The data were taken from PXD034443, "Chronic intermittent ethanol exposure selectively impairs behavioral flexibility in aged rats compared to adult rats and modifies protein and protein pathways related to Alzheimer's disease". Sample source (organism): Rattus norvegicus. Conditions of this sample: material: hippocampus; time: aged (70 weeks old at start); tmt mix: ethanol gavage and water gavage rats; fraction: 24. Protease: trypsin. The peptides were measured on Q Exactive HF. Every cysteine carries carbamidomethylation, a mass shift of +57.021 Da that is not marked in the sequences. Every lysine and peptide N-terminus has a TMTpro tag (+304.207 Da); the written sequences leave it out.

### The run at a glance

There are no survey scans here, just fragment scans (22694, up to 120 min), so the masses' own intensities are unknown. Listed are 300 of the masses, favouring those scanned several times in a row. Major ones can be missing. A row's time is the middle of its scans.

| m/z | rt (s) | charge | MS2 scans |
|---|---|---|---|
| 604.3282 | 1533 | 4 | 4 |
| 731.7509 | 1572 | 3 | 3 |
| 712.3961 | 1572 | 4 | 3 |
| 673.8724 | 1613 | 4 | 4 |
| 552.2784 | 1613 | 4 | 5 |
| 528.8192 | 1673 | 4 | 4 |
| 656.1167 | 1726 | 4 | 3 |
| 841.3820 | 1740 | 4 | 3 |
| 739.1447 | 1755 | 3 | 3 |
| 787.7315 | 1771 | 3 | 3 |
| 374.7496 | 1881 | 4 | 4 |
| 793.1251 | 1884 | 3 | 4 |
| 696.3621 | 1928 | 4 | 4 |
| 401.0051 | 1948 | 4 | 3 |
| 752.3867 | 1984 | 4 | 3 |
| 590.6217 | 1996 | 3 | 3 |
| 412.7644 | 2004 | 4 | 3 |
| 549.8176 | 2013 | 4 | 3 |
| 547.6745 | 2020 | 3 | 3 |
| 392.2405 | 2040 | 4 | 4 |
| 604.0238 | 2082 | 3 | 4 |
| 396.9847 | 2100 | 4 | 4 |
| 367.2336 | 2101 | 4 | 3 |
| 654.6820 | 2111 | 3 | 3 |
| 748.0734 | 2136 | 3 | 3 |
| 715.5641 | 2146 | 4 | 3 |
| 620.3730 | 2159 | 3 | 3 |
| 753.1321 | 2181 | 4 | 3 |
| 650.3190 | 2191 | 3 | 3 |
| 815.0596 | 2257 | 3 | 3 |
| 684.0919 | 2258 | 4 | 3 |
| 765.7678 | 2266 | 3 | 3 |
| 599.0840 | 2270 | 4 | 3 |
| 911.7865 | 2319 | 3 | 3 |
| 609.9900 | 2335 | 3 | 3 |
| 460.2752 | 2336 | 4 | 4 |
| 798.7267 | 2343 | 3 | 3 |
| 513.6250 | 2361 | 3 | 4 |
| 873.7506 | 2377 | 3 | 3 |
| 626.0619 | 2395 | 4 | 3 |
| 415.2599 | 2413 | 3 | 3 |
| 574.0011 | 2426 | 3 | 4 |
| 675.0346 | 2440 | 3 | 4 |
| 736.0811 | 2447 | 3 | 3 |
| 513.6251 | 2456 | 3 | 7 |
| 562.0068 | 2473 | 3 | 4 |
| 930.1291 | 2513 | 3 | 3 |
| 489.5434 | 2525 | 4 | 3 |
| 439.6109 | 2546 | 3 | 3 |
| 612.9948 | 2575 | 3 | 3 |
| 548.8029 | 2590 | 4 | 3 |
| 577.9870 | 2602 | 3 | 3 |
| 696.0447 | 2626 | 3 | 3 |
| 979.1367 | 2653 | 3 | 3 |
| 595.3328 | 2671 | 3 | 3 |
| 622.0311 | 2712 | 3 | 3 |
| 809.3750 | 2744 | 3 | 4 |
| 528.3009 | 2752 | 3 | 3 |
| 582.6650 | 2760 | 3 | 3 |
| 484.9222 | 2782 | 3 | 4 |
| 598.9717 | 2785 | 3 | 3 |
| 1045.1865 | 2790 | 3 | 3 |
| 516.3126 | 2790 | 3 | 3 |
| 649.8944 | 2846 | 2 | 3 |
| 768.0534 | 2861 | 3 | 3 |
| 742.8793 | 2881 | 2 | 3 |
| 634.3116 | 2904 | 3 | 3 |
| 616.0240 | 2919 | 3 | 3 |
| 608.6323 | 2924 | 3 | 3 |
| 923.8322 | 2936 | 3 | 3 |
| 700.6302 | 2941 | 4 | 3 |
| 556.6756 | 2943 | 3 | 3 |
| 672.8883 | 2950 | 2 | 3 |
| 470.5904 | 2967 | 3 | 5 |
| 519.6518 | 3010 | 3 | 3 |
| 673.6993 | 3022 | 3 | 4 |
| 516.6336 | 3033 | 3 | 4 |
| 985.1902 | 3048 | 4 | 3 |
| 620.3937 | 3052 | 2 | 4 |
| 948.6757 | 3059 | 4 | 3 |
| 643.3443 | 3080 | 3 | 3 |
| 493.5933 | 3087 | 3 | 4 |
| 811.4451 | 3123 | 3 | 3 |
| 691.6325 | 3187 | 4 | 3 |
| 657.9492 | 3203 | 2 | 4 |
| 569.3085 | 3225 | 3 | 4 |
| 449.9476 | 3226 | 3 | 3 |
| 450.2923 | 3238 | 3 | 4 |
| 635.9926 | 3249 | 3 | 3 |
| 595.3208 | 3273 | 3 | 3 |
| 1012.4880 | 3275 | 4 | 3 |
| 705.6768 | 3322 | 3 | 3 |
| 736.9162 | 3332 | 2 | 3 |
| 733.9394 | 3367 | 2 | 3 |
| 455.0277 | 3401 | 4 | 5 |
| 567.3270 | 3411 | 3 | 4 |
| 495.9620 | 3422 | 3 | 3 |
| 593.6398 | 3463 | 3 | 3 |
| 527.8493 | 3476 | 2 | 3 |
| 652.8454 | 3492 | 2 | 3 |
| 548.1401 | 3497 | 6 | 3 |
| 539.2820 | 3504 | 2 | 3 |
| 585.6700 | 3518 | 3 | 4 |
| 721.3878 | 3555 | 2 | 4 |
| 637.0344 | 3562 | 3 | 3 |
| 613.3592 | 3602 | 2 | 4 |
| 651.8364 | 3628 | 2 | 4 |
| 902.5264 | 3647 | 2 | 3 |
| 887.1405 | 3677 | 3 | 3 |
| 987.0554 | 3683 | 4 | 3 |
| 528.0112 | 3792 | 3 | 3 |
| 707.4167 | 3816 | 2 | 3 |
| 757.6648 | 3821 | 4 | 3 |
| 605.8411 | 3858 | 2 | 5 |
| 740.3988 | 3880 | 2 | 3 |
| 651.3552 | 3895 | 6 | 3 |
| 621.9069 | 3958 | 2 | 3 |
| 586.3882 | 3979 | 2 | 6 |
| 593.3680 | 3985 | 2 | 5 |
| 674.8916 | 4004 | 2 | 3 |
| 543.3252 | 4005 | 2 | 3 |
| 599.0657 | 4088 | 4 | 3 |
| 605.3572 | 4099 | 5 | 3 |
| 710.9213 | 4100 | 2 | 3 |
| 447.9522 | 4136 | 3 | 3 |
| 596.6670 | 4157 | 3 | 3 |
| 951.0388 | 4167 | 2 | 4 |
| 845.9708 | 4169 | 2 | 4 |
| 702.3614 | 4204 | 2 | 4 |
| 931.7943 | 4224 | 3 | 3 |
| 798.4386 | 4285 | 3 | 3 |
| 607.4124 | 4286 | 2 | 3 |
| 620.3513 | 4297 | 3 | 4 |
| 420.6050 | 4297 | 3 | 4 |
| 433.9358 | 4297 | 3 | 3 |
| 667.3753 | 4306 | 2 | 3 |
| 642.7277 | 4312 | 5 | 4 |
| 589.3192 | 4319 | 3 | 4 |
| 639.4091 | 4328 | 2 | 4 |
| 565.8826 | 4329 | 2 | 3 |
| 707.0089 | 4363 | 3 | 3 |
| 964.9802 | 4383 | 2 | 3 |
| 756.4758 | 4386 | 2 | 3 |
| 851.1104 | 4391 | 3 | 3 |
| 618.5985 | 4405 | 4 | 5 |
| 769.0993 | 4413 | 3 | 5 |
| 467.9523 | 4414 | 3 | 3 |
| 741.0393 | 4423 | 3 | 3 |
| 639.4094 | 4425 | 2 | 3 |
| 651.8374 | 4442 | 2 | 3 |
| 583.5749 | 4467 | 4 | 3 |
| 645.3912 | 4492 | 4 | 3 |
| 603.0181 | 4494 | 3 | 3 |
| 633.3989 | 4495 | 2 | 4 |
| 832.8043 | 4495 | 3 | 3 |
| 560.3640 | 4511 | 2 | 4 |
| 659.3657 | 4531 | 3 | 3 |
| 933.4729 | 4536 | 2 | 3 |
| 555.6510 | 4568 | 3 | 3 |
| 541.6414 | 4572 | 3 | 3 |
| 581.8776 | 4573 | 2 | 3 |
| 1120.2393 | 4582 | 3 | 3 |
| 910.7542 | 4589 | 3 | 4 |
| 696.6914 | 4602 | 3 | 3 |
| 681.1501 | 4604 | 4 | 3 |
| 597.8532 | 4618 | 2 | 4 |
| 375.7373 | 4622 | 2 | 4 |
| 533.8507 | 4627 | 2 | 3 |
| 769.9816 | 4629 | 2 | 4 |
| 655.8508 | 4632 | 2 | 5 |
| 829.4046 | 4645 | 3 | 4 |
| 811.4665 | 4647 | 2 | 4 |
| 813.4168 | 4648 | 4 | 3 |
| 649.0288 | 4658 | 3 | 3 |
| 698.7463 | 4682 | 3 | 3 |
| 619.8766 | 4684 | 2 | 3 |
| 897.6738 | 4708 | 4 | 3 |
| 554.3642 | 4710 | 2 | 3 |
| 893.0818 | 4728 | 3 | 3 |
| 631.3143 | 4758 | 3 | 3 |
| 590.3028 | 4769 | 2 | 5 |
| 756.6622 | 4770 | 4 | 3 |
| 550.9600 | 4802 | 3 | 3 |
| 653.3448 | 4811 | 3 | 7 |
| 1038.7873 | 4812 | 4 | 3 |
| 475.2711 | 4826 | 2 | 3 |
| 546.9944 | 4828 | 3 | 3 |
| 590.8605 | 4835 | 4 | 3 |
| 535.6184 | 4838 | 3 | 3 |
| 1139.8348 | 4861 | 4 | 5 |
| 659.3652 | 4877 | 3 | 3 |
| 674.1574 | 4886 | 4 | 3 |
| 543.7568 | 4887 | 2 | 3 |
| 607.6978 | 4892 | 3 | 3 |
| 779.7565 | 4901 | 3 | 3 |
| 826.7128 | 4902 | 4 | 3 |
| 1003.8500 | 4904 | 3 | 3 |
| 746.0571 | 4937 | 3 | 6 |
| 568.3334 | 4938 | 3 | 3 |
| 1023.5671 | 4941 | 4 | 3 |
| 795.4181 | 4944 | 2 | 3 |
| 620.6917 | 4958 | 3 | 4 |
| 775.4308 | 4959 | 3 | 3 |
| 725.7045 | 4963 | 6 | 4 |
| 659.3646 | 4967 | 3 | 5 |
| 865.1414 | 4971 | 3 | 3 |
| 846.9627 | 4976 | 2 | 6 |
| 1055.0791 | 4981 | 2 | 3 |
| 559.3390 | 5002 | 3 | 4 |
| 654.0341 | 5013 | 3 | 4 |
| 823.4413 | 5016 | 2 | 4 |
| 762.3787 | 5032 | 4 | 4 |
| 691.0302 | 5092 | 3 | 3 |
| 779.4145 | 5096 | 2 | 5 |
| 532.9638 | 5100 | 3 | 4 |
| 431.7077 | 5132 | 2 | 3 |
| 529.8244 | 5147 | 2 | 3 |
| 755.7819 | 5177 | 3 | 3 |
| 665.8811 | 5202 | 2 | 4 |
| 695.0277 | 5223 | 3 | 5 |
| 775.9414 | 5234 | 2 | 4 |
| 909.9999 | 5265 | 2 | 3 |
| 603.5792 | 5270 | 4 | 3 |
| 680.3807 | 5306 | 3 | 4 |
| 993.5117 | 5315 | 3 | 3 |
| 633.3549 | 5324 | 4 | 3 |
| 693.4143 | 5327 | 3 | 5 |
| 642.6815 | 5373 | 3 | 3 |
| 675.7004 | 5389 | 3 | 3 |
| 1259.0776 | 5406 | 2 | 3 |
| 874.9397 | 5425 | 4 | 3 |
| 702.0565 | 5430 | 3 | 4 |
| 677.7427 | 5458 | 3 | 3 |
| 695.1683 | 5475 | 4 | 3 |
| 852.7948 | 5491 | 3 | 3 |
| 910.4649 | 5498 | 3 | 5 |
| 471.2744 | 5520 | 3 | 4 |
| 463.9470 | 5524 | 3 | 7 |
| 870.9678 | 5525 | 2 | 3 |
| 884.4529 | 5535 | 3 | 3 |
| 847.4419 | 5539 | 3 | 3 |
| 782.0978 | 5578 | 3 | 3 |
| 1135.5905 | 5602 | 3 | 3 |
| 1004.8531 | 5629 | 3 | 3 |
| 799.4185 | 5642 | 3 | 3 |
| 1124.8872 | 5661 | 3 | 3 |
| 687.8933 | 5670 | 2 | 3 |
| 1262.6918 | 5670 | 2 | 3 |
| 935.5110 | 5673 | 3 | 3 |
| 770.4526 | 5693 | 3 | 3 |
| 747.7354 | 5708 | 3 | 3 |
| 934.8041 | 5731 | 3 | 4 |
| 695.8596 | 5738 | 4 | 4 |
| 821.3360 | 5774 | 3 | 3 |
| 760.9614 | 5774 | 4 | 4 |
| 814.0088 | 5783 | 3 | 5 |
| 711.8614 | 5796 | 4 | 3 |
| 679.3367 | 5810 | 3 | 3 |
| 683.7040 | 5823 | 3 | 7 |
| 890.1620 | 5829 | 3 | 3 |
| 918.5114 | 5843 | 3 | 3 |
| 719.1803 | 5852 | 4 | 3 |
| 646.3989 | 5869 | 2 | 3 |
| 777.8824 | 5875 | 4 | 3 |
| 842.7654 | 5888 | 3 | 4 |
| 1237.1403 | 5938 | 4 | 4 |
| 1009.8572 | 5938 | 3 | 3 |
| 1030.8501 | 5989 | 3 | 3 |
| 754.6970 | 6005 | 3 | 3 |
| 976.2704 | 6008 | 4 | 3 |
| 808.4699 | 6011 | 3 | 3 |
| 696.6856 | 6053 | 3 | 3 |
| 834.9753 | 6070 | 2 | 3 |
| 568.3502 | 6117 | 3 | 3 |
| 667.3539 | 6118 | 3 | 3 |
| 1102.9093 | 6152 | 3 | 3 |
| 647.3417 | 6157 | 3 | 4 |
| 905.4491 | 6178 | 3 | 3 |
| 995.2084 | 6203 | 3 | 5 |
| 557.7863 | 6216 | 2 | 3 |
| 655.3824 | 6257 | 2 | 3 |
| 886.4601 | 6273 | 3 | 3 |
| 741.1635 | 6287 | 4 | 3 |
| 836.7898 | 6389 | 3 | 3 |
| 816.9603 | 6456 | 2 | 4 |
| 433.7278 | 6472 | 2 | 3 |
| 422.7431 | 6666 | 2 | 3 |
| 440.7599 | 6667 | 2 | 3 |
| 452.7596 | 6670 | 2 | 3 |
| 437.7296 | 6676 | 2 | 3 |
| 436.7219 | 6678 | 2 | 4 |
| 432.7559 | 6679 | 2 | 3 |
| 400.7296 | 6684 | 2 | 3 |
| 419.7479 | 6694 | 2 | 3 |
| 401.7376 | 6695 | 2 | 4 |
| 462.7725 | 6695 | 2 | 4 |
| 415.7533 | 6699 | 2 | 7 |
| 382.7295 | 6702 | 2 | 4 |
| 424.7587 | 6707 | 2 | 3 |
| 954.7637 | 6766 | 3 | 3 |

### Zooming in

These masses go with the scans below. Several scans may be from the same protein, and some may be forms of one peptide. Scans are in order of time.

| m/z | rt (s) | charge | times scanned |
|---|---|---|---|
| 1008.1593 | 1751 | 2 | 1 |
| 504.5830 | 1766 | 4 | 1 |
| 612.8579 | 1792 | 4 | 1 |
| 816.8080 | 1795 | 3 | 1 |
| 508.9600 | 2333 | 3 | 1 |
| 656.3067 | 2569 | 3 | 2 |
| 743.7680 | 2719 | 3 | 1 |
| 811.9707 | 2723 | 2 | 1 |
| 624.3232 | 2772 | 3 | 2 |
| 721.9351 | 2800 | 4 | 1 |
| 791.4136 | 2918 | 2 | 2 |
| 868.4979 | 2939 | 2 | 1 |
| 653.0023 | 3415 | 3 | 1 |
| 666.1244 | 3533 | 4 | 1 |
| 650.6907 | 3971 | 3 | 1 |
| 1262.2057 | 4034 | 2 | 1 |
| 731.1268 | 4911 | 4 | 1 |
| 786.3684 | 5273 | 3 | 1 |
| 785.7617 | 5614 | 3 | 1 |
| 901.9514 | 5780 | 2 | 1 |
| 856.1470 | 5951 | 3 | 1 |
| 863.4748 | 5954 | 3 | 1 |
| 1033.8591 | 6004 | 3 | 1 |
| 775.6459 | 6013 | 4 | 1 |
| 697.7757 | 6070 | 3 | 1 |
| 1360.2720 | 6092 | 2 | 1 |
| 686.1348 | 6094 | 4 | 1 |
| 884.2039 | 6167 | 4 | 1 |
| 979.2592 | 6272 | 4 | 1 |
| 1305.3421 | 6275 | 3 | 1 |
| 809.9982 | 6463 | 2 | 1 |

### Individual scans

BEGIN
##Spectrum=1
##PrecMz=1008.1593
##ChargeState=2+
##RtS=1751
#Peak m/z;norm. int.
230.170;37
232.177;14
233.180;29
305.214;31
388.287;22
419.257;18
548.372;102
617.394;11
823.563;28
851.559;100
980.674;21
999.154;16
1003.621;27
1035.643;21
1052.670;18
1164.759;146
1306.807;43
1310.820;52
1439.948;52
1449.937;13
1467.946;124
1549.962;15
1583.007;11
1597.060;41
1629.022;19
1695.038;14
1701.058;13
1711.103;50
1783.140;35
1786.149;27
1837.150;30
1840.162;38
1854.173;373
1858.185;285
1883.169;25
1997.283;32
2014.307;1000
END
Ion assignments:
305.214  intact tag
548.372  y2
823.563  a2
851.559  b2
980.674  y3
999.154  parent-18^2
1035.643  b4
1164.759  y5
1439.948  a5
1449.937  b5-18
1467.946  b5
Match: KNSPKPK
Chance of being right: 80%
Other contenders: -

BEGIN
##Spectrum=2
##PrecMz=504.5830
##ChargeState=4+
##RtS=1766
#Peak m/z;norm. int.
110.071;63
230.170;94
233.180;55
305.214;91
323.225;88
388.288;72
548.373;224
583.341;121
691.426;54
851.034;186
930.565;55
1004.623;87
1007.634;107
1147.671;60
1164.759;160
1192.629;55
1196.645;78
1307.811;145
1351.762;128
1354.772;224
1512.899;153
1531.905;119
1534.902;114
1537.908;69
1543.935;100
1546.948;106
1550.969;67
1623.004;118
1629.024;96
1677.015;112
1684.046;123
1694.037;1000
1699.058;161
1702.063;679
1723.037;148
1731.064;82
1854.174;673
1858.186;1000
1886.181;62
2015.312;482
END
Ion assignments:
305.214  intact tag
548.373  y2
1164.759  y5
2015.312  parent
Match: KNSPKPK
Chance of being right: 90%
Other contenders: -

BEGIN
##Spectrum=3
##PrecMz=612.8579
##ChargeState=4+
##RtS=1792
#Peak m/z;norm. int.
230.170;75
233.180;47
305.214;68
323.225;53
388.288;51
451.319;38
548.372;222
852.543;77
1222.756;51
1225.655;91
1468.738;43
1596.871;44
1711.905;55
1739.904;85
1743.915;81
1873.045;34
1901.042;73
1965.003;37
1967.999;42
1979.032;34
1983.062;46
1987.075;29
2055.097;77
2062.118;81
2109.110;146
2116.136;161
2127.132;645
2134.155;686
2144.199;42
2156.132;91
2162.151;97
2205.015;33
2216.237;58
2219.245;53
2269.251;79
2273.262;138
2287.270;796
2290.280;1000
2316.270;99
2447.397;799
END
Ion assignments:
305.214  intact tag
451.319  y1
548.372  y2
852.543  b2
1225.655  b5
1468.738  b7
1596.871  y8
1711.905  y9
1873.045  a8
1901.042  b8
Match: KN(+0.98)EEDENKPK
Chance of being right: 85%
Other contenders: -

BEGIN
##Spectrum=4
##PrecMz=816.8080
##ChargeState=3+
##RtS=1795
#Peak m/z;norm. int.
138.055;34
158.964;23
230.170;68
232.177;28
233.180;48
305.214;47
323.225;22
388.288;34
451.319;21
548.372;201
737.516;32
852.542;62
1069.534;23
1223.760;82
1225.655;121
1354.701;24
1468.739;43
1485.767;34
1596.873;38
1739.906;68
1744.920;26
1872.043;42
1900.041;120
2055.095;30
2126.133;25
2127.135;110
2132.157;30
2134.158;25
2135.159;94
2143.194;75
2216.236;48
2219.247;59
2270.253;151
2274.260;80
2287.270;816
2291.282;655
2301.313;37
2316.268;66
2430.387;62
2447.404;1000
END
Same neutral mass as scan 3, at another charge and at about the same time. The peaks in common include scan 3's b2, b5, b7, y1, y2 and y8.
Ion assignments:
305.214  intact tag
451.319  y1
548.372  y2
737.516  b1
852.542  b2
1223.760  y5
1225.655  b5
1354.701  b6
1468.739  b7
1596.873  y8
Match: KN(+0.98)EEDENKPK
Chance of being right: 90%
Other contenders: -

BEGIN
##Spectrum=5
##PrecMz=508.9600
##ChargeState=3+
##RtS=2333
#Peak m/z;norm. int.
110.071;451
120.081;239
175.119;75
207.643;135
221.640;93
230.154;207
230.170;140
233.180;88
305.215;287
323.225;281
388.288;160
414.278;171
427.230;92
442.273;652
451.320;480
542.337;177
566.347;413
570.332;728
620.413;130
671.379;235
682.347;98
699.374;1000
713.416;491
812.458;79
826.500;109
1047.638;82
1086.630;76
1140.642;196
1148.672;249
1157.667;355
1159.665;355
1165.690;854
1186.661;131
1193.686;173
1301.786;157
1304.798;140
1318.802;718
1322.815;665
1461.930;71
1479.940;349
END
Ion assignments:
110.071  H immonium
120.081  F immonium
221.640  b1^2
305.215  intact tag
414.278  a1
442.273  b1
451.320  y1
542.337  a2
566.347  y2
570.332  b2
671.379  a3
682.347  b3-17
699.374  b3
713.416  y3
812.458  b4
826.500  y4
Match: HQEIFDK
Chance of being right: 99%
Other contenders: -

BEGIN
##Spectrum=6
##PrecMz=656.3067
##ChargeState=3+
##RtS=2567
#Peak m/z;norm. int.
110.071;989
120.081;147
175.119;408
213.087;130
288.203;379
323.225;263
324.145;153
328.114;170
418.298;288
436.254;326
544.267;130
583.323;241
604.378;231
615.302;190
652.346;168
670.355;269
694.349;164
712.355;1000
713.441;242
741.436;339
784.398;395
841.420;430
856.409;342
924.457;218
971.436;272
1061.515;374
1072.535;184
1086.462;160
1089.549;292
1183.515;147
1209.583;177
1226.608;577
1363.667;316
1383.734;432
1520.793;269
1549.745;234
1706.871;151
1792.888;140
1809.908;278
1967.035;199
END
Ion assignments:
110.071  H immonium
120.081  F immonium
175.119  y1
213.087  int. PD
328.114  int. PDN(+0.98)
436.254  b1
544.267  y4
583.323  b2
615.302  y5
652.346  b3-18
670.355  b3
694.349  y6-18
712.355  y6
784.398  b4
856.409  y8
971.436  y9
1086.462  y10
1183.515  y11
Match: MFSNPDN(+0.98)GSPAMTHR
Chance of being right: 99%
Other contenders: -

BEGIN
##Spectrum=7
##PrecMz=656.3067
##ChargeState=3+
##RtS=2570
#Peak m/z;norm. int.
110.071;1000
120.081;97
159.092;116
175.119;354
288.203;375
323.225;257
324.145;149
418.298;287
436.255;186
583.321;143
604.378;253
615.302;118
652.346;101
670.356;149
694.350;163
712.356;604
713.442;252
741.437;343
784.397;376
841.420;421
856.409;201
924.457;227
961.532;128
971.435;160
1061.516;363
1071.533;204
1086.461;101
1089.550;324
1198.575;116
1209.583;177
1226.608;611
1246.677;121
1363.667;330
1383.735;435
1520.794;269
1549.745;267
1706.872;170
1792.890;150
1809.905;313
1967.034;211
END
The same precursor as scan 6 and at about the same time. Recurring here: scan 6's b3, b4, y1, y5, y6, y8, y9 and y10.
Ion assignments:
110.071  H immonium
120.081  F immonium
175.119  y1
436.255  b1
583.321  b2
615.302  y5
652.346  b3-18
670.356  b3
694.350  y6-18
712.356  y6
784.397  b4
856.409  y8
971.435  y9
1086.461  y10
Match: MFSNPDN(+0.98)GSPAMTHR
Chance of being right: 99%
Other contenders: -

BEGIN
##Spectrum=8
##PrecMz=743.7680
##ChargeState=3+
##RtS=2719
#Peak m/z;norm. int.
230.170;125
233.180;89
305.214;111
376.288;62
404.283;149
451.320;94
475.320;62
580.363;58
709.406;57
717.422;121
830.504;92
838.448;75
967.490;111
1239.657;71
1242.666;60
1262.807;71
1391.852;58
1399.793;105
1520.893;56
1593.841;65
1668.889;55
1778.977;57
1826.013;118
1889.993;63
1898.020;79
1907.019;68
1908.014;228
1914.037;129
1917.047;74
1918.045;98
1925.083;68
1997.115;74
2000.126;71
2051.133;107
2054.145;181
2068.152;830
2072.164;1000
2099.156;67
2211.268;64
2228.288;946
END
Ion assignments:
305.214  intact tag
376.288  a1
404.283  b1
451.320  y1
475.320  b2
580.363  y2
709.406  y3
717.422  b4
830.504  b5
838.448  y4
967.490  y5
1262.807  b6
1391.852  b7
1399.793  y6
1520.893  b8
1778.977  b10
1826.013  y10
Match: VANQIKEEEEK
Chance of being right: 99%
Other contenders: -

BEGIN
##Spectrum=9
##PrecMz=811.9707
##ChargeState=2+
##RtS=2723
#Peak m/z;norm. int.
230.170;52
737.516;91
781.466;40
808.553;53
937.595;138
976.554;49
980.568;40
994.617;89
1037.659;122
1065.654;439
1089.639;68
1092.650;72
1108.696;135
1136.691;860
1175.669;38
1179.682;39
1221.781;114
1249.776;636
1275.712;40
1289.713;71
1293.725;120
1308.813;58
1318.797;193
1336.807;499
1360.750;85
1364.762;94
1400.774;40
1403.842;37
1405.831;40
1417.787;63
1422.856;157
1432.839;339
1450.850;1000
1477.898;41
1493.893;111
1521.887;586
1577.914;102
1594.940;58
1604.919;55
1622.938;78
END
Ion assignments: nothing assigned
Match: not identified

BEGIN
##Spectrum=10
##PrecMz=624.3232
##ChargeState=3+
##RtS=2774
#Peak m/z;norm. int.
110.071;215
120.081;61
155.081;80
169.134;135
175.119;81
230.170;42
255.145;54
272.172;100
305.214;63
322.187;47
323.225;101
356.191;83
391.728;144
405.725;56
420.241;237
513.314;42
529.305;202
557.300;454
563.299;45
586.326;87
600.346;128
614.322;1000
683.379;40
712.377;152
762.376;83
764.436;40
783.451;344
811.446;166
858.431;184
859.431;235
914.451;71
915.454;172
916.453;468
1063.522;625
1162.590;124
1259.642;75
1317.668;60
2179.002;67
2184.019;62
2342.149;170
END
Ion assignments:
110.071  H immonium
120.081  F immonium
155.081  int. GP
175.119  y1
255.145  y2-17
272.172  y2
305.214  intact tag
356.191  b4^2
405.725  b5^2
420.241  b1
513.314  y4
529.305  a2
557.300  b2
586.326  a3
600.346  y5
614.322  b3
914.451  y8
Match: DHGPVFGPCSQLPR
Chance of being right: 99%
Other contenders: -

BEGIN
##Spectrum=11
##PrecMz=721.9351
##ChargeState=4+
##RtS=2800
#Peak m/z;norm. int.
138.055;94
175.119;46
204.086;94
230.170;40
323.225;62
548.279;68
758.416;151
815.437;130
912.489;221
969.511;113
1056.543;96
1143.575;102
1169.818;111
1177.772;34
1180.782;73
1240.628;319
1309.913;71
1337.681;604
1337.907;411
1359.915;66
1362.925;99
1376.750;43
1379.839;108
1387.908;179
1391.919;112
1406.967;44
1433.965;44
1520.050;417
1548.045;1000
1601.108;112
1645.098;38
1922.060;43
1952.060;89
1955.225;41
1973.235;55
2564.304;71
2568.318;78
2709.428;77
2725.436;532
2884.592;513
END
Ion assignments:
175.119  y1
548.279  y5
758.416  y7
815.437  y8
912.489  y9
969.511  y10
1056.543  y11
1143.575  y12
1169.818  b2
1240.628  y13
1309.913  a4
1337.681  y14
1337.907  b4
1520.050  a6
1548.045  b6
1645.098  b7
1955.225  b11-18
1973.235  b11
Match: KKPAPLPPSSGPGPLSQASR
Chance of being right: 99%
Other contenders: -

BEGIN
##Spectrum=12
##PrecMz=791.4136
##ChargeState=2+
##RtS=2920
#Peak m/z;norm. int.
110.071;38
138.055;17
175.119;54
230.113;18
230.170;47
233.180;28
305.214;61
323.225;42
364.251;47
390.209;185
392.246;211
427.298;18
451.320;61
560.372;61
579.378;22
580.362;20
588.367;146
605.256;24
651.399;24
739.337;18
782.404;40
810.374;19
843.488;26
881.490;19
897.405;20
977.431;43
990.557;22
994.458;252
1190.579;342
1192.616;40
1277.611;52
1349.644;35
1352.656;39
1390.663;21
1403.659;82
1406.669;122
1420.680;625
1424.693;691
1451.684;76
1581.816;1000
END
Ion assignments:
175.119  y1
305.214  intact tag
364.251  a1
390.209  y3
392.246  b1
560.372  a3
588.367  b3
605.256  int. PSAFSD
739.337  y6
782.404  parent-18^2
810.374  y7
843.488  b6
897.405  y8
977.431  y9-17
990.557  b7
994.458  y9
1190.579  y11
1192.616  b9
1581.816  parent
Match: SPVPSAFSDQSR
Chance of being right: 99%
Other contenders: -

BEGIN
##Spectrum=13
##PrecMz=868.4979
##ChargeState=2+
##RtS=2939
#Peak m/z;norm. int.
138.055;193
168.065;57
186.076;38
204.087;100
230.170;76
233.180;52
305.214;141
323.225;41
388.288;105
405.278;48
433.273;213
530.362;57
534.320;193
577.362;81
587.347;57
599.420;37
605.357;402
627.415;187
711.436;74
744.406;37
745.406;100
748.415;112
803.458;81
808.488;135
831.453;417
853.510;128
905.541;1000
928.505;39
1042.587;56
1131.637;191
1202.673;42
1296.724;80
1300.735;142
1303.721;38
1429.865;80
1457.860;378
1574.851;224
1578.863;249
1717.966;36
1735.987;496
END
Ion assignments:
305.214  intact tag
405.278  a1
433.273  b1
530.362  int. PK
534.320  b2
577.362  a3
587.347  b3-18
605.357  b3
627.415  int. PPK
711.436  y3
803.458  a5
808.488  y4
831.453  b5
853.510  int. PEPPK
905.541  y5
928.505  b6
1131.637  y7
1202.673  y8
1303.721  y9
1429.865  a8
1457.860  b8
1735.987  parent
Match: QTAPEPPKPY
Chance of being right: 99%
Other contenders: -

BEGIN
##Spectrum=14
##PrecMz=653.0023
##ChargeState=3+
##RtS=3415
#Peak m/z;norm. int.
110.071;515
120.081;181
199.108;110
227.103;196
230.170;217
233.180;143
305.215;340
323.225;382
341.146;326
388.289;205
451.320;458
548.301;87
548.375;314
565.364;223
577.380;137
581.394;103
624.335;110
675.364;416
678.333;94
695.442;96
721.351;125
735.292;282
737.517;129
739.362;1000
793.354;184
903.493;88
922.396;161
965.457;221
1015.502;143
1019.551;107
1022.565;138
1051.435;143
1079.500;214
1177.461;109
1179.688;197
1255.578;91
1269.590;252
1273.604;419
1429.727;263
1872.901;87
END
Ion assignments:
305.215  intact tag
451.320  y1
565.364  y2
678.333  b3
793.354  b4
922.396  b5
1051.435  b6
Match: EDEDEELDLNK
Chance of being right: 90%
Other contenders: -

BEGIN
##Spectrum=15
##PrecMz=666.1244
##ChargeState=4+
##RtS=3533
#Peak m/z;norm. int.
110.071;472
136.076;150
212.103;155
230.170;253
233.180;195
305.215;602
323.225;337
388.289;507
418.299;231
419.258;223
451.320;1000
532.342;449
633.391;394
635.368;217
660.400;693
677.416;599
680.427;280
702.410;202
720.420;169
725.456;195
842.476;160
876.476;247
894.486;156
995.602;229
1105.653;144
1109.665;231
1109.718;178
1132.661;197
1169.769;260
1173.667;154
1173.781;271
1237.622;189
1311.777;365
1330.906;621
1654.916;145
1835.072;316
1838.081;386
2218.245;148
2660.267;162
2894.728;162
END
Ion assignments:
305.215  intact tag
419.258  b1
451.320  y1
532.342  b2
633.391  b3
635.368  int. SDK
677.416  y3
702.410  b4-18
720.420  b4
876.476  b6-18
894.486  b6
1109.718  y4
1237.622  b9
1311.777  y6
1654.916  y9
Match: NLTSSSLN(+0.98)DISDKPEK
Chance of being right: 95%
Other contenders: -

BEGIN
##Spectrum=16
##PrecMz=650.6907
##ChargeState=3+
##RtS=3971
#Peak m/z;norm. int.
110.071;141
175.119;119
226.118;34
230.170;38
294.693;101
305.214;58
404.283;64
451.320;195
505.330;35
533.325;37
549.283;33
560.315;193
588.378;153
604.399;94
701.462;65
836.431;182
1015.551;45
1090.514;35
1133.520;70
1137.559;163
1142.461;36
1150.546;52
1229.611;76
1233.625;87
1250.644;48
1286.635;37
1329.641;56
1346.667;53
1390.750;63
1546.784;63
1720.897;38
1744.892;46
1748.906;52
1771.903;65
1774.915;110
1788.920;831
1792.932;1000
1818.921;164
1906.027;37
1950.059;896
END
Ion assignments:
175.119  y1
305.214  intact tag
404.283  b1
505.330  b2
560.315  y5
604.399  b3
1133.520  y11-17
1150.546  y11
1329.641  y13-17
1346.667  y13
1390.750  b11
1546.784  y15
1950.059  parent
Match: VTVPVPAGVEDGQTVR with a sodium ion in place of a proton (+21.982 Da) (unlocalised)
Chance of being right: 40%
Other contenders: -

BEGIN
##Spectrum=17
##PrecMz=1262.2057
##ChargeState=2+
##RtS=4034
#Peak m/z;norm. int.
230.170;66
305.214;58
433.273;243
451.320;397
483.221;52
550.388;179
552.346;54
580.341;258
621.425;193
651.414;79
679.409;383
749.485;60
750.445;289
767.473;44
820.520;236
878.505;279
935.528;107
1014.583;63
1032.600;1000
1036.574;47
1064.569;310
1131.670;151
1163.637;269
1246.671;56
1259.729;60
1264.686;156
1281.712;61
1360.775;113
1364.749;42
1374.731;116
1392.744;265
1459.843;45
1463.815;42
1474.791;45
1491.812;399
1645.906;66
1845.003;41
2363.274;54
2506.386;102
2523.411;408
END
Ion assignments:
305.214  intact tag
433.273  b1
451.320  y1
483.221  int. PDAQA
550.388  y2
552.346  a2
580.341  b2
621.425  y3
651.414  a3
679.409  b3
749.485  y4
750.445  b4
820.520  y5
878.505  b5
935.528  b6
1014.583  y7-18
1032.600  y7
1036.574  a7
1064.569  b7
1131.670  y8
1163.637  b8
1246.671  b9-18
1259.729  y9
1264.686  b9
1360.775  y10
1364.749  a10
1374.731  b10-18
1392.744  b10
1459.843  y11
1463.815  a11
1474.791  b11-17
1491.812  b11
1645.906  y13
1845.003  y15
2523.411  parent
Match: QFVAQGEVTQVPDAQAVK
Chance of being right: 99%
Other contenders: -

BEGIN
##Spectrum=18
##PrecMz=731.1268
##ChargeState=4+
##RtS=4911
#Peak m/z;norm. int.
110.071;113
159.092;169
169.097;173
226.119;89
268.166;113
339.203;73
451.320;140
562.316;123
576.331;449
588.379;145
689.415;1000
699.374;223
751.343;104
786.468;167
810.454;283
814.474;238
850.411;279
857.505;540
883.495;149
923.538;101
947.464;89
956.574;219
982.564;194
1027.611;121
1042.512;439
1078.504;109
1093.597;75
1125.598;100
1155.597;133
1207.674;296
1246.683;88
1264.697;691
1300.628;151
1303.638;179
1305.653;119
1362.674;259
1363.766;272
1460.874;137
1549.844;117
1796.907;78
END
Ion assignments:
110.071  H immonium
159.092  W immonium
169.097  int. PA
226.119  int. PQ
268.166  int. PAV
339.203  int. PAVA
451.320  y1
576.331  b3
588.379  y2
689.415  b4
786.468  b5
814.474  y4
857.505  b6
883.495  y5-98
956.574  b7
982.564  y6-98
1027.611  b8
1207.674  y8-98
1264.697  y9-98
1305.653  y8
1362.674  y9
1363.766  y10-98
1549.844  y11-98
1796.907  y13-98
Match: AAEIPAVASCWVGPQVS(+79.97)PEHK
Chance of being right: 99%
Other contenders: -

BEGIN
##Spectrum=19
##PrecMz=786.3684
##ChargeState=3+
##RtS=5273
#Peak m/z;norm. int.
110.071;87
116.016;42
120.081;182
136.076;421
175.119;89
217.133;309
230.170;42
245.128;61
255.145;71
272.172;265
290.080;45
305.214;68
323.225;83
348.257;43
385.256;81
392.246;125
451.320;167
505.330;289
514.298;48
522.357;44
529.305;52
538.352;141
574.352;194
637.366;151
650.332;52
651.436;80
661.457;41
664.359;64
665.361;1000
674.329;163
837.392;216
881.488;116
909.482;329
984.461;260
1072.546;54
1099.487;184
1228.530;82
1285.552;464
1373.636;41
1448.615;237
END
Ion assignments:
120.081  F immonium
136.076  Y immonium
175.119  y1
217.133  int. PF-28
245.128  int. PF
255.145  y2-17
272.172  y2
290.080  int. CE
305.214  intact tag
385.256  y3
392.246  b1
505.330  b2
514.298  y4
637.366  a3
665.361  b3
674.329  y5
837.392  y6
881.488  a5
909.482  b5
984.461  y7
1072.546  b6
1099.487  y8
1228.530  y9
1285.552  y10
1373.636  b9
1448.615  y11
Match: SLCPFYGEDFYCEIPR
Chance of being right: 99%
Other contenders: -

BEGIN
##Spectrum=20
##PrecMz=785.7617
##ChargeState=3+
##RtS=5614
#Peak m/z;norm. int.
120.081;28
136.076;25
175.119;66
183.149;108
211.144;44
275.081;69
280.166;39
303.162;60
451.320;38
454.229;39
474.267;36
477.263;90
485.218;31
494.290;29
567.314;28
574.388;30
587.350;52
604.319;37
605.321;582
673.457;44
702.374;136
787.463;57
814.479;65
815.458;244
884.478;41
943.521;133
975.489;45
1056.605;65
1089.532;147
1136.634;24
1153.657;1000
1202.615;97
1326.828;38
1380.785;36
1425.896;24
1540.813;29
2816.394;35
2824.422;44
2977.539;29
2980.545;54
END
Ion assignments:
175.119  y1
183.149  int. PL-28
211.144  int. PL
275.081  int. CN
454.229  int. DQPL
474.267  y4
477.263  b2
485.218  int. PLCN
567.314  int. PIENI
587.350  y5
605.321  b3
702.374  b4
787.463  a5
814.479  y7
815.458  b5
943.521  y8
975.489  b6
1056.605  y9
1089.532  b7
1136.634  y10-17
1153.657  y10
1202.615  b8
1380.785  y12
1540.813  y13
Match: GDQPLCNIPIENILAVER
Chance of being right: 99%
Other contenders: -

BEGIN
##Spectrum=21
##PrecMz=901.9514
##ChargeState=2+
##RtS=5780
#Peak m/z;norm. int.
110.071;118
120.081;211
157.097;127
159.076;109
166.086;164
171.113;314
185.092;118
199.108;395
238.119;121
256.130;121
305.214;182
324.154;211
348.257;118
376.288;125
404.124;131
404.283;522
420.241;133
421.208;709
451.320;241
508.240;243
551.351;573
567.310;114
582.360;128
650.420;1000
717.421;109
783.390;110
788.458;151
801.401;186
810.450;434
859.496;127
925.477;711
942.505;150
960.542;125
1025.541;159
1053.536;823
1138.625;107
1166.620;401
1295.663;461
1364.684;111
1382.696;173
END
Ion assignments:
120.081  F immonium
157.097  int. SP-28
159.076  int. TG
166.086  y1
171.113  int. PT-28
185.092  int. SP
199.108  int. PT
238.119  int. PTG-18
256.130  int. PTG
305.214  intact tag
324.154  y3
376.288  a1
404.124  int. CDQ
404.283  b1
421.208  y4
508.240  y5
551.351  b2
650.420  b3
810.450  b4
925.477  b5
1025.541  a6
1053.536  b6
1138.625  a7
1166.620  b7
1295.663  b8
1364.684  b9-18
1382.696  b9
Match: VFVCDQLESPTGF
Chance of being right: 99%
Other contenders: -

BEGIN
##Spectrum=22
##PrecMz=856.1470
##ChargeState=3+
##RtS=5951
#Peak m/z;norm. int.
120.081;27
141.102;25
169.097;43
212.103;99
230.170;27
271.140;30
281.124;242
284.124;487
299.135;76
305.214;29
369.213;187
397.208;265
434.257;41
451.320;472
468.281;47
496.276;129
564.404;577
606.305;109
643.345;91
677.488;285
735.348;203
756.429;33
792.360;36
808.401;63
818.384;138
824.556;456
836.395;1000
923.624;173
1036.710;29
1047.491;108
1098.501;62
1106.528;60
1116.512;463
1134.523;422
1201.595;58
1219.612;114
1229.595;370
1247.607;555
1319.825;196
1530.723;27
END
Ion assignments:
120.081  F immonium
141.102  int. PA-28
169.097  int. PA
212.103  int. PN
281.124  int. PNS-18
284.124  int. PAD
299.135  int. PNS
305.214  intact tag
369.213  int. SIPA
397.208  int. IPAD
434.257  b1
451.320  y1
496.276  int. PADIV
564.404  y2
606.305  b3
643.345  int. PADIVF
677.488  y3
735.348  b4
808.401  a5
818.384  b5-18
824.556  y4
836.395  b5
923.624  y5
1036.710  y6
1047.491  b7
1106.528  a8
1116.512  b8-18
1134.523  b8
1219.612  a9
1229.595  b9-18
1247.607  b9
1319.825  y9
1530.723  b12
Match: EGDETPNSIPADIVFIIK
Chance of being right: 99%
Other contenders: -

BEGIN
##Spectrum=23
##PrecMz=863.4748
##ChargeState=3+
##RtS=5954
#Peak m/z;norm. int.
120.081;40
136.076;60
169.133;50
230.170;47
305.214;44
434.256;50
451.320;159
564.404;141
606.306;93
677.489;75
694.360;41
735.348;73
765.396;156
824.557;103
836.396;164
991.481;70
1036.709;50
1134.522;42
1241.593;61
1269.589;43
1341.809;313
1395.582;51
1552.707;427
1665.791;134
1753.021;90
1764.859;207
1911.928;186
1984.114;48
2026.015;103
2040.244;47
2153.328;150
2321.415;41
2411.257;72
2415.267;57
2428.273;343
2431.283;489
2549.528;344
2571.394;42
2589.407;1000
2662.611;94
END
Against scan 22, this peptide measures about 21.98 Da heavier. The peaks in common include that scan's b4, b5, b8, y1, y2, y3, y4 and y6. Moved by the same mass: scan 22's b12 to 1552.707, y9 to 1341.809.
Ion assignments:
120.081  F immonium
305.214  intact tag
434.256  b1
451.320  y1
564.404  y2
606.306  b3
677.489  y3
735.348  b4
824.557  y4
836.396  b5
1036.709  y6
1134.522  b8
1341.809  y9
1552.707  b12
1665.791  b13
1753.021  y13
1764.859  b14
1911.928  b15
Match: EGDETPNSIPADIVFIIK plus a sodium ion in place of a proton (+21.982 Da), site not determined
Chance of being right: 90%
Other contenders: -

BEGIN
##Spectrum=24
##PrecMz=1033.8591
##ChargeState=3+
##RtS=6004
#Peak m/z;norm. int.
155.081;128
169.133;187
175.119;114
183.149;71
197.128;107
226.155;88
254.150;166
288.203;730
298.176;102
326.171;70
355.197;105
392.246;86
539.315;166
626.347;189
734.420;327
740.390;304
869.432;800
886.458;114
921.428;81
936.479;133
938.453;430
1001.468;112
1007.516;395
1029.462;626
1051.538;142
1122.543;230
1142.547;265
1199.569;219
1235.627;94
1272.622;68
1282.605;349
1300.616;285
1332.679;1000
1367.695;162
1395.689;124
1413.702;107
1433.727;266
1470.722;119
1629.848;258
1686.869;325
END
Ion assignments:
155.081  int. GP
169.133  int. PV-28
175.119  y1
197.128  int. PV
254.150  int. GPV
288.203  y2
298.176  int. PVT
326.171  int. PLD
355.197  int. GPVT
392.246  b1
539.315  b2
626.347  b3
734.420  y6
740.390  b4
869.432  b5
936.479  y8
1001.468  a6
1007.516  y9
1029.462  b6
1122.543  y10
1142.547  b7
1199.569  b8
1235.627  y11
1272.622  y24-17^2
1282.605  b9-18
1300.616  b9
1332.679  y12
1395.689  b10-18
1413.702  b10
1433.727  y13
1470.722  b11
1629.848  y15
1686.869  y16
Match: SFSNECLGTIGPVTPLDASDFALDIR
Chance of being right: 99%
Other contenders: -

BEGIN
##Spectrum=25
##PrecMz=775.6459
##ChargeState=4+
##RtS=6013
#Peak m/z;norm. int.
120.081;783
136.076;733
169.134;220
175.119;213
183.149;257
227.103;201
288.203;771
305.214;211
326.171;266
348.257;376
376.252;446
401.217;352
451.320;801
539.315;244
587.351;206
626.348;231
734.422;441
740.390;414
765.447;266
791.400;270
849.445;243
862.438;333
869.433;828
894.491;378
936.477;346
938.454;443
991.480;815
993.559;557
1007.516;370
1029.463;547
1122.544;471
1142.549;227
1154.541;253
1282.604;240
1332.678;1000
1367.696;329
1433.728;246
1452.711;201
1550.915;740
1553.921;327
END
The same neutral mass as scan 24, at another charge and at about the same time. Shared peaks include that scan's y1, y2, y6, y8, y9, y10, y12 and y13.
Ion assignments:
120.081  F immonium
175.119  y1
288.203  y2
305.214  intact tag
326.171  int. PLD
539.315  b2
587.351  y5
626.348  b3
734.422  y6
740.390  b4
849.445  y7
869.433  b5
936.477  y8
1007.516  y9
1029.463  b6
1122.544  y10
1142.549  b7
1282.604  b9-18
1332.678  y12
1433.728  y13
1452.711  b11-18
Match: SFSNECLGTIGPVTPLDASDFALDIR
Chance of being right: 99%
Other contenders: -

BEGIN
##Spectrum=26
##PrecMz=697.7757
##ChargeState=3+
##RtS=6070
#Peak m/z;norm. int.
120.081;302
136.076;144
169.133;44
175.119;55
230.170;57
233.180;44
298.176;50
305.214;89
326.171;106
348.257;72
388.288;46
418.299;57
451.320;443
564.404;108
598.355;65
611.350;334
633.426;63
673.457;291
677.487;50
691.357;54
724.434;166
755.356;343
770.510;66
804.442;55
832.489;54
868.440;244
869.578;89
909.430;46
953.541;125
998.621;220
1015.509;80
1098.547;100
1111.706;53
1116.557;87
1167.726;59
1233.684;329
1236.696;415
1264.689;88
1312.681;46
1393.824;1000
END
Ion assignments:
305.214  intact tag
326.171  int. PVE
418.299  b1
451.320  y1
598.355  y2
633.426  y3-64
673.457  b4
770.510  b5
869.578  b6
998.621  b7
1111.706  b8
Match: ILAAPVELALVVM(+15.99)K
Chance of being right: 99%
Other contenders: -

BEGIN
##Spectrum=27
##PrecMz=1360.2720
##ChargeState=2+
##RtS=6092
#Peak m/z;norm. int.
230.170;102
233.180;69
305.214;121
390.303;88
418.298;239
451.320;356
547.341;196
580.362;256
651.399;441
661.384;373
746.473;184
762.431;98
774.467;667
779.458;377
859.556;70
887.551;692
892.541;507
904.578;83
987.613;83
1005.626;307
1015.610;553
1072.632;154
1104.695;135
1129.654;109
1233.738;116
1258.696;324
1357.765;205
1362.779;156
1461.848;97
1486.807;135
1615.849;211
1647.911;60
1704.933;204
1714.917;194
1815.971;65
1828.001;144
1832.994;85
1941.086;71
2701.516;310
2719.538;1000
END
Ion assignments:
305.214  intact tag
390.303  a1
418.298  b1
451.320  y1
547.341  b2
580.362  y2
651.399  y3
661.384  b3
746.473  a4
762.431  y4-17
774.467  b4
779.458  y4
859.556  a5
887.551  b5
892.541  y5
987.613  y6-18
1005.626  y6
1015.610  b6
1072.632  b7
1104.695  y7
1129.654  b8
1233.738  y8
1258.696  b9
1357.765  b10
1362.779  y9
1461.848  y10
1486.807  b11
1615.849  b12
1647.911  y12
1704.933  y13
1714.917  b13
1815.971  y14-17
1828.001  b14
1832.994  y14
1941.086  b15
2719.538  parent
Match: LENLLQGGEVEEVILQAEK
Chance of being right: 99%
Other contenders: -

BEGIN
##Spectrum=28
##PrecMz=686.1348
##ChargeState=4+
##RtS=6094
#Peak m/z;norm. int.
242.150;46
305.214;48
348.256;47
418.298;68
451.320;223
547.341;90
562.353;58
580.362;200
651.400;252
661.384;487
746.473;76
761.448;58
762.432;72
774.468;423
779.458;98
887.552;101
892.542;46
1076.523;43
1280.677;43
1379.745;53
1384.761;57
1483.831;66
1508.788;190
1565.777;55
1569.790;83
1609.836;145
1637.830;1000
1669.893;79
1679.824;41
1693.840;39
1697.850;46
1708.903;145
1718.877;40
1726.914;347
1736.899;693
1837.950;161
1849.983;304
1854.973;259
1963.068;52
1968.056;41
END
Relative to scan 27, the neutral mass is about 21.98 Da heavier. Shared peaks include scan 27's b3, b4, b5, y1, y2, y3, y4 and y5. Moved by the same mass: that scan's b9 to 1280.677, b10 to 1379.745, b11 to 1508.788, b12 to 1637.830, b13 to 1736.899.
Ion assignments:
242.150  int. LQ
305.214  intact tag
418.298  b1
451.320  y1
547.341  b2
562.353  y2-18
580.362  y2
651.400  y3
661.384  b3
746.473  a4
761.448  y4-18
762.432  y4-17
774.468  b4
779.458  y4
887.552  b5
892.542  y5
1280.677  b9
1379.745  b10
1508.788  b11
1609.836  a12
1637.830  b12
1669.893  y12
1708.903  y13-18
1718.877  b13-18
1726.914  y13
1736.899  b13
1837.950  y14-17
1849.983  b14
1854.973  y14
1963.068  b15
1968.056  y15
Match: LENLLQGGEVEEVILQAEK with a sodium ion in place of a proton (+21.982 Da); the site is not settled
Chance of being right: 90%
Other contenders: -

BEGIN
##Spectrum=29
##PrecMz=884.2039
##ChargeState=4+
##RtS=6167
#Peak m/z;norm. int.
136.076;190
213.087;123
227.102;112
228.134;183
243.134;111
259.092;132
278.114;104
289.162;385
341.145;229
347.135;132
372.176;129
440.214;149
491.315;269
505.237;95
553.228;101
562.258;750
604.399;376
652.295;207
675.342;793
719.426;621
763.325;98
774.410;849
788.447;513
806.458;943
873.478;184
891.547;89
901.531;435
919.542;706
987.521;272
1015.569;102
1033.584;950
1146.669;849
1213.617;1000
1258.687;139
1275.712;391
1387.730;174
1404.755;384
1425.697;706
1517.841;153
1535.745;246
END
Ion assignments:
136.076  Y immonium
213.087  int. PD
227.102  int. PE
228.134  int. LN
243.134  int. LE
259.092  int. EE
278.114  int. YN
289.162  y3
341.145  int. QPD
372.176  int. LEE
440.214  int. VQPD
491.315  b2
505.237  y5
553.228  int. PDPEN
562.258  y6
604.399  b3
652.295  int. PDPENV
675.342  y7
719.426  b4
774.410  y8
788.447  b5-18
806.458  b5
873.478  y9
891.547  a6
901.531  b6-18
919.542  b6
987.521  y10
1015.569  b7-18
1033.584  b7
1146.669  b8
1213.617  y12
1258.687  b9-17
1275.712  b9
1387.730  b10-17
1404.755  b10
1425.697  y14
1517.841  b11
1535.745  y15-18
Match: SVLDSLNLEEIYNSVQPDPENVVLGTDGGR
Chance of being right: 99%
Other contenders: -

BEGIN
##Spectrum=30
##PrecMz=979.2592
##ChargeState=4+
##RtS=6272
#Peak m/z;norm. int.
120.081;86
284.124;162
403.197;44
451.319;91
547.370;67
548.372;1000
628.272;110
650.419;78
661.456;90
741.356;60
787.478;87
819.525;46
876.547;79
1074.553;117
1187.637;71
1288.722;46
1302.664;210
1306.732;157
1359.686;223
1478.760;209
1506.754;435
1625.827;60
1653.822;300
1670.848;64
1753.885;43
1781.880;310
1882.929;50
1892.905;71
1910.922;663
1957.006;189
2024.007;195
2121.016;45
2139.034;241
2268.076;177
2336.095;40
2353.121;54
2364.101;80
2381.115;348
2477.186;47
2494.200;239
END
Ion assignments:
120.081  F immonium
284.124  int. PAD
451.319  y1
548.372  y2
650.419  b3
661.456  y3
787.478  b4
819.525  y5
876.547  y6
1074.553  b7
1187.637  b8
1288.722  y10-18
1302.664  b9
1306.732  y10
1359.686  b10
1478.760  a11
1506.754  b11
1625.827  a12
1653.822  b12
1753.885  a13
1781.880  b13
1882.929  a14
1892.905  b14-18
1910.922  b14
2024.007  b15
2121.016  b16-18
2139.034  b16
2268.076  b17
2364.101  b18-18
2477.186  b19-18
Match: VFVHGDDLDGFFQEIDENILPADFGGTLPK
Chance of being right: 99%
Other contenders: -

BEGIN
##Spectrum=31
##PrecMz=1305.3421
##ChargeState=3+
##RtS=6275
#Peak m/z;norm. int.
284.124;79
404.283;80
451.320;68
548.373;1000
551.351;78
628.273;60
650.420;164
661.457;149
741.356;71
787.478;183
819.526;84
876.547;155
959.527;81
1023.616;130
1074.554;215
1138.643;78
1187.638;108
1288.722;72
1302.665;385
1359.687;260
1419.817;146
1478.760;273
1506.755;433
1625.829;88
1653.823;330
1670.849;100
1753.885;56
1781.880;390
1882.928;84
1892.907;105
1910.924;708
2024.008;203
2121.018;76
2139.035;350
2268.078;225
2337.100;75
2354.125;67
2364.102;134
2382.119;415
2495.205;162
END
Same neutral mass as scan 30, in a different charge state and at about the same time. Shared peaks include scan 30's b15, b16, b17, y1, y2, y3, y5 and y6.
Ion assignments:
284.124  int. PAD
404.283  b1
451.320  y1
548.373  y2
551.351  b2
650.420  b3
661.457  y3
787.478  b4
819.526  y5
876.547  y6
959.527  b6
1023.616  y7
1074.554  b7
1138.643  y8
1187.638  b8
1288.722  y10-18
1302.665  b9
1359.687  b10
1419.817  y11
1478.760  a11
1506.755  b11
1625.829  a12
1653.823  b12
1753.885  a13
1781.880  b13
1882.928  a14
1892.907  b14-18
1910.924  b14
2024.008  b15
2121.018  b16-18
2139.035  b16
2268.078  b17
2354.125  a18
2364.102  b18-18
2382.119  b18
2495.205  b19
Match: VFVHGDDLDGFFQEIDENILPADFGGTLPK
Chance of being right: 99%
Other contenders: -

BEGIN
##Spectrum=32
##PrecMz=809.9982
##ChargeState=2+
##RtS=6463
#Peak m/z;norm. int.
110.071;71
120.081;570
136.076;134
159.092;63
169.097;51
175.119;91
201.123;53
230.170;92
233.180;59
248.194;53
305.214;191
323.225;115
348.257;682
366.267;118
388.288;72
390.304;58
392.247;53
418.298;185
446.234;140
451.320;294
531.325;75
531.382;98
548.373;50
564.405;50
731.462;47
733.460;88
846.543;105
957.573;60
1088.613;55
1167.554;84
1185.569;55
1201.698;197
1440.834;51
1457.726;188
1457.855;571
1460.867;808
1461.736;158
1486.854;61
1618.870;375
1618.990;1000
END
Ion assignments:
175.119  y1
305.214  intact tag
390.304  a1
418.298  b1
531.325  y5
531.382  b2
733.460  b4
846.543  b5
957.573  y9
1088.613  y10
1201.698  y11
1618.990  parent
Match: ILMALLEVLSGR
Chance of being right: 90%
Other contenders: -

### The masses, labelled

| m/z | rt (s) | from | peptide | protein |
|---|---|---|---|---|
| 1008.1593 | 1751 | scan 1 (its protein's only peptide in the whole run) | KNSPKPK (uncertain) | Scn11a, if the peptide is right (rests on one peptide) |
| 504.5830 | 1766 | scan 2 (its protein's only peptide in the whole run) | KNSPKPK | Scn11a (rests on one peptide) |
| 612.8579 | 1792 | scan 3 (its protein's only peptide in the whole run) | KN(+0.98)EEDENKPK | SBF1/SBF2 domain-containing protein (A6IZL7) (rests on one peptide) |
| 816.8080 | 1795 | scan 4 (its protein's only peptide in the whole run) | KN(+0.98)EEDENKPK | SBF1/SBF2 domain-containing protein (A6IZL7) (rests on one peptide) |
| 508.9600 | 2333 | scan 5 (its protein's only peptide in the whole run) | HQEIFDK | Dock1 (rests on one peptide) |
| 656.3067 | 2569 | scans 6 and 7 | MFSNPDN(+0.98)GSPAMTHR | Slc4a4 |
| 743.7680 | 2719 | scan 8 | VANQIKEEEEK | Sec23ip |
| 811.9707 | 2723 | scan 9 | no label | - |
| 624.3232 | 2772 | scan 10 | DHGPVFGPCSQLPR | Rlbp1 |
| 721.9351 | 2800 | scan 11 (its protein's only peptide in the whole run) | KKPAPLPPSSGPGPLSQASR | Micall1 (rests on one peptide) |
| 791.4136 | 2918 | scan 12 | SPVPSAFSDQSR | Srrm2 |
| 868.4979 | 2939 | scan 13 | QTAPEPPKPY | Srrm2 |
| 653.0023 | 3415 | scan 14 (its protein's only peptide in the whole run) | EDEDEELDLNK | Wapl (rests on one peptide) |
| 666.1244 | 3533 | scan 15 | NLTSSSLN(+0.98)DISDKPEK | Slc4a4 |
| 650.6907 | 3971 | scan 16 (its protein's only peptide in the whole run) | VTVPVPAGVEDGQTVR + a sodium ion in place of a proton (+21.982 Da) (site open) (only a guess) | Dnaja3, if the peptide is right (rests on one peptide) |
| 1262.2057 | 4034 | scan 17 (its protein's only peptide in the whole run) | QFVAQGEVTQVPDAQAVK | Lgi3 (rests on one peptide) |
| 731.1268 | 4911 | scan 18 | AAEIPAVASCWVGPQVS(+79.97)PEHK | Srrm2 |
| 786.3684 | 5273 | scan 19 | SLCPFYGEDFYCEIPR | Rasa3 |
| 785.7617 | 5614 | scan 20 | GDQPLCNIPIENILAVER | Rasa3 |
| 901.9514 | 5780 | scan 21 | VFVCDQLESPTGF | Clmn |
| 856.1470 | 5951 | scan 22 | EGDETPNSIPADIVFIIK | Dnajb4 |
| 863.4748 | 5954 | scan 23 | EGDETPNSIPADIVFIIK + a sodium ion in place of a proton (+21.982 Da) (site open) | Dnajb4 |
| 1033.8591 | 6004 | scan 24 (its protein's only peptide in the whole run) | SFSNECLGTIGPVTPLDASDFALDIR | Pam (rests on one peptide) |
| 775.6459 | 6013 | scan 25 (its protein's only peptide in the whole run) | SFSNECLGTIGPVTPLDASDFALDIR | Pam (rests on one peptide) |
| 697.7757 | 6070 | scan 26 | ILAAPVELALVVM(+15.99)K | Uggt1 |
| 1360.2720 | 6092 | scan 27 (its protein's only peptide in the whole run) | LENLLQGGEVEEVILQAEK | Ndufa5 (rests on one peptide) |
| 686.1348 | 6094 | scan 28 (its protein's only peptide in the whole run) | LENLLQGGEVEEVILQAEK + a sodium ion in place of a proton (+21.982 Da) (site open) | Ndufa5 (rests on one peptide) |
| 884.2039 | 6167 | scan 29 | SVLDSLNLEEIYNSVQPDPENVVLGTDGGR | Sec23ip |
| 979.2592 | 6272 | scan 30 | VFVHGDDLDGFFQEIDENILPADFGGTLPK | Rlbp1 |
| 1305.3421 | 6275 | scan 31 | VFVHGDDLDGFFQEIDENILPADFGGTLPK | Rlbp1 |
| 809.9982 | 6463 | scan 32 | ILMALLEVLSGR | Clmn |

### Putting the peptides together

- Scans 6, 7 and 15: 2 peptides of Electrogenic sodium bicarbonate cotransporter 1 (Slc4a4, Q9JI66). These scans cover residues 237-267 of its 1079 residues.
- Scans 8 and 29: 2 peptides of SEC23-interacting protein (Sec23ip, A6IA18). These scans cover residues 286-315 and 904-914 of its 1005 residues.
- Scans 10, 30 and 31: 2 peptides of Retinaldehyde-binding protein 1 (Rlbp1, A6JC48). These scans cover residues 29-42 and 266-295 of its 317 residues.
- Scans 12, 13 and 18: 3 peptides of Serine/arginine repetitive matrix 2 (Srrm2, A0A8I6A2Y2). These scans cover residues 162-171, 1255-1275 and 2407-2418 of its 2707 residues.
- Scans 19 and 20: 2 peptides of Ras GTPase-activating protein 3 (Rasa3, Q9QYJ2). These scans cover residues 56-71 and 617-634 of its 834 residues.
- Scans 21 and 32: 2 peptides of Calmin (Clmn, A0A8I5ZQ75). These scans cover residues 67-78 and 350-362 of its 1079 residues.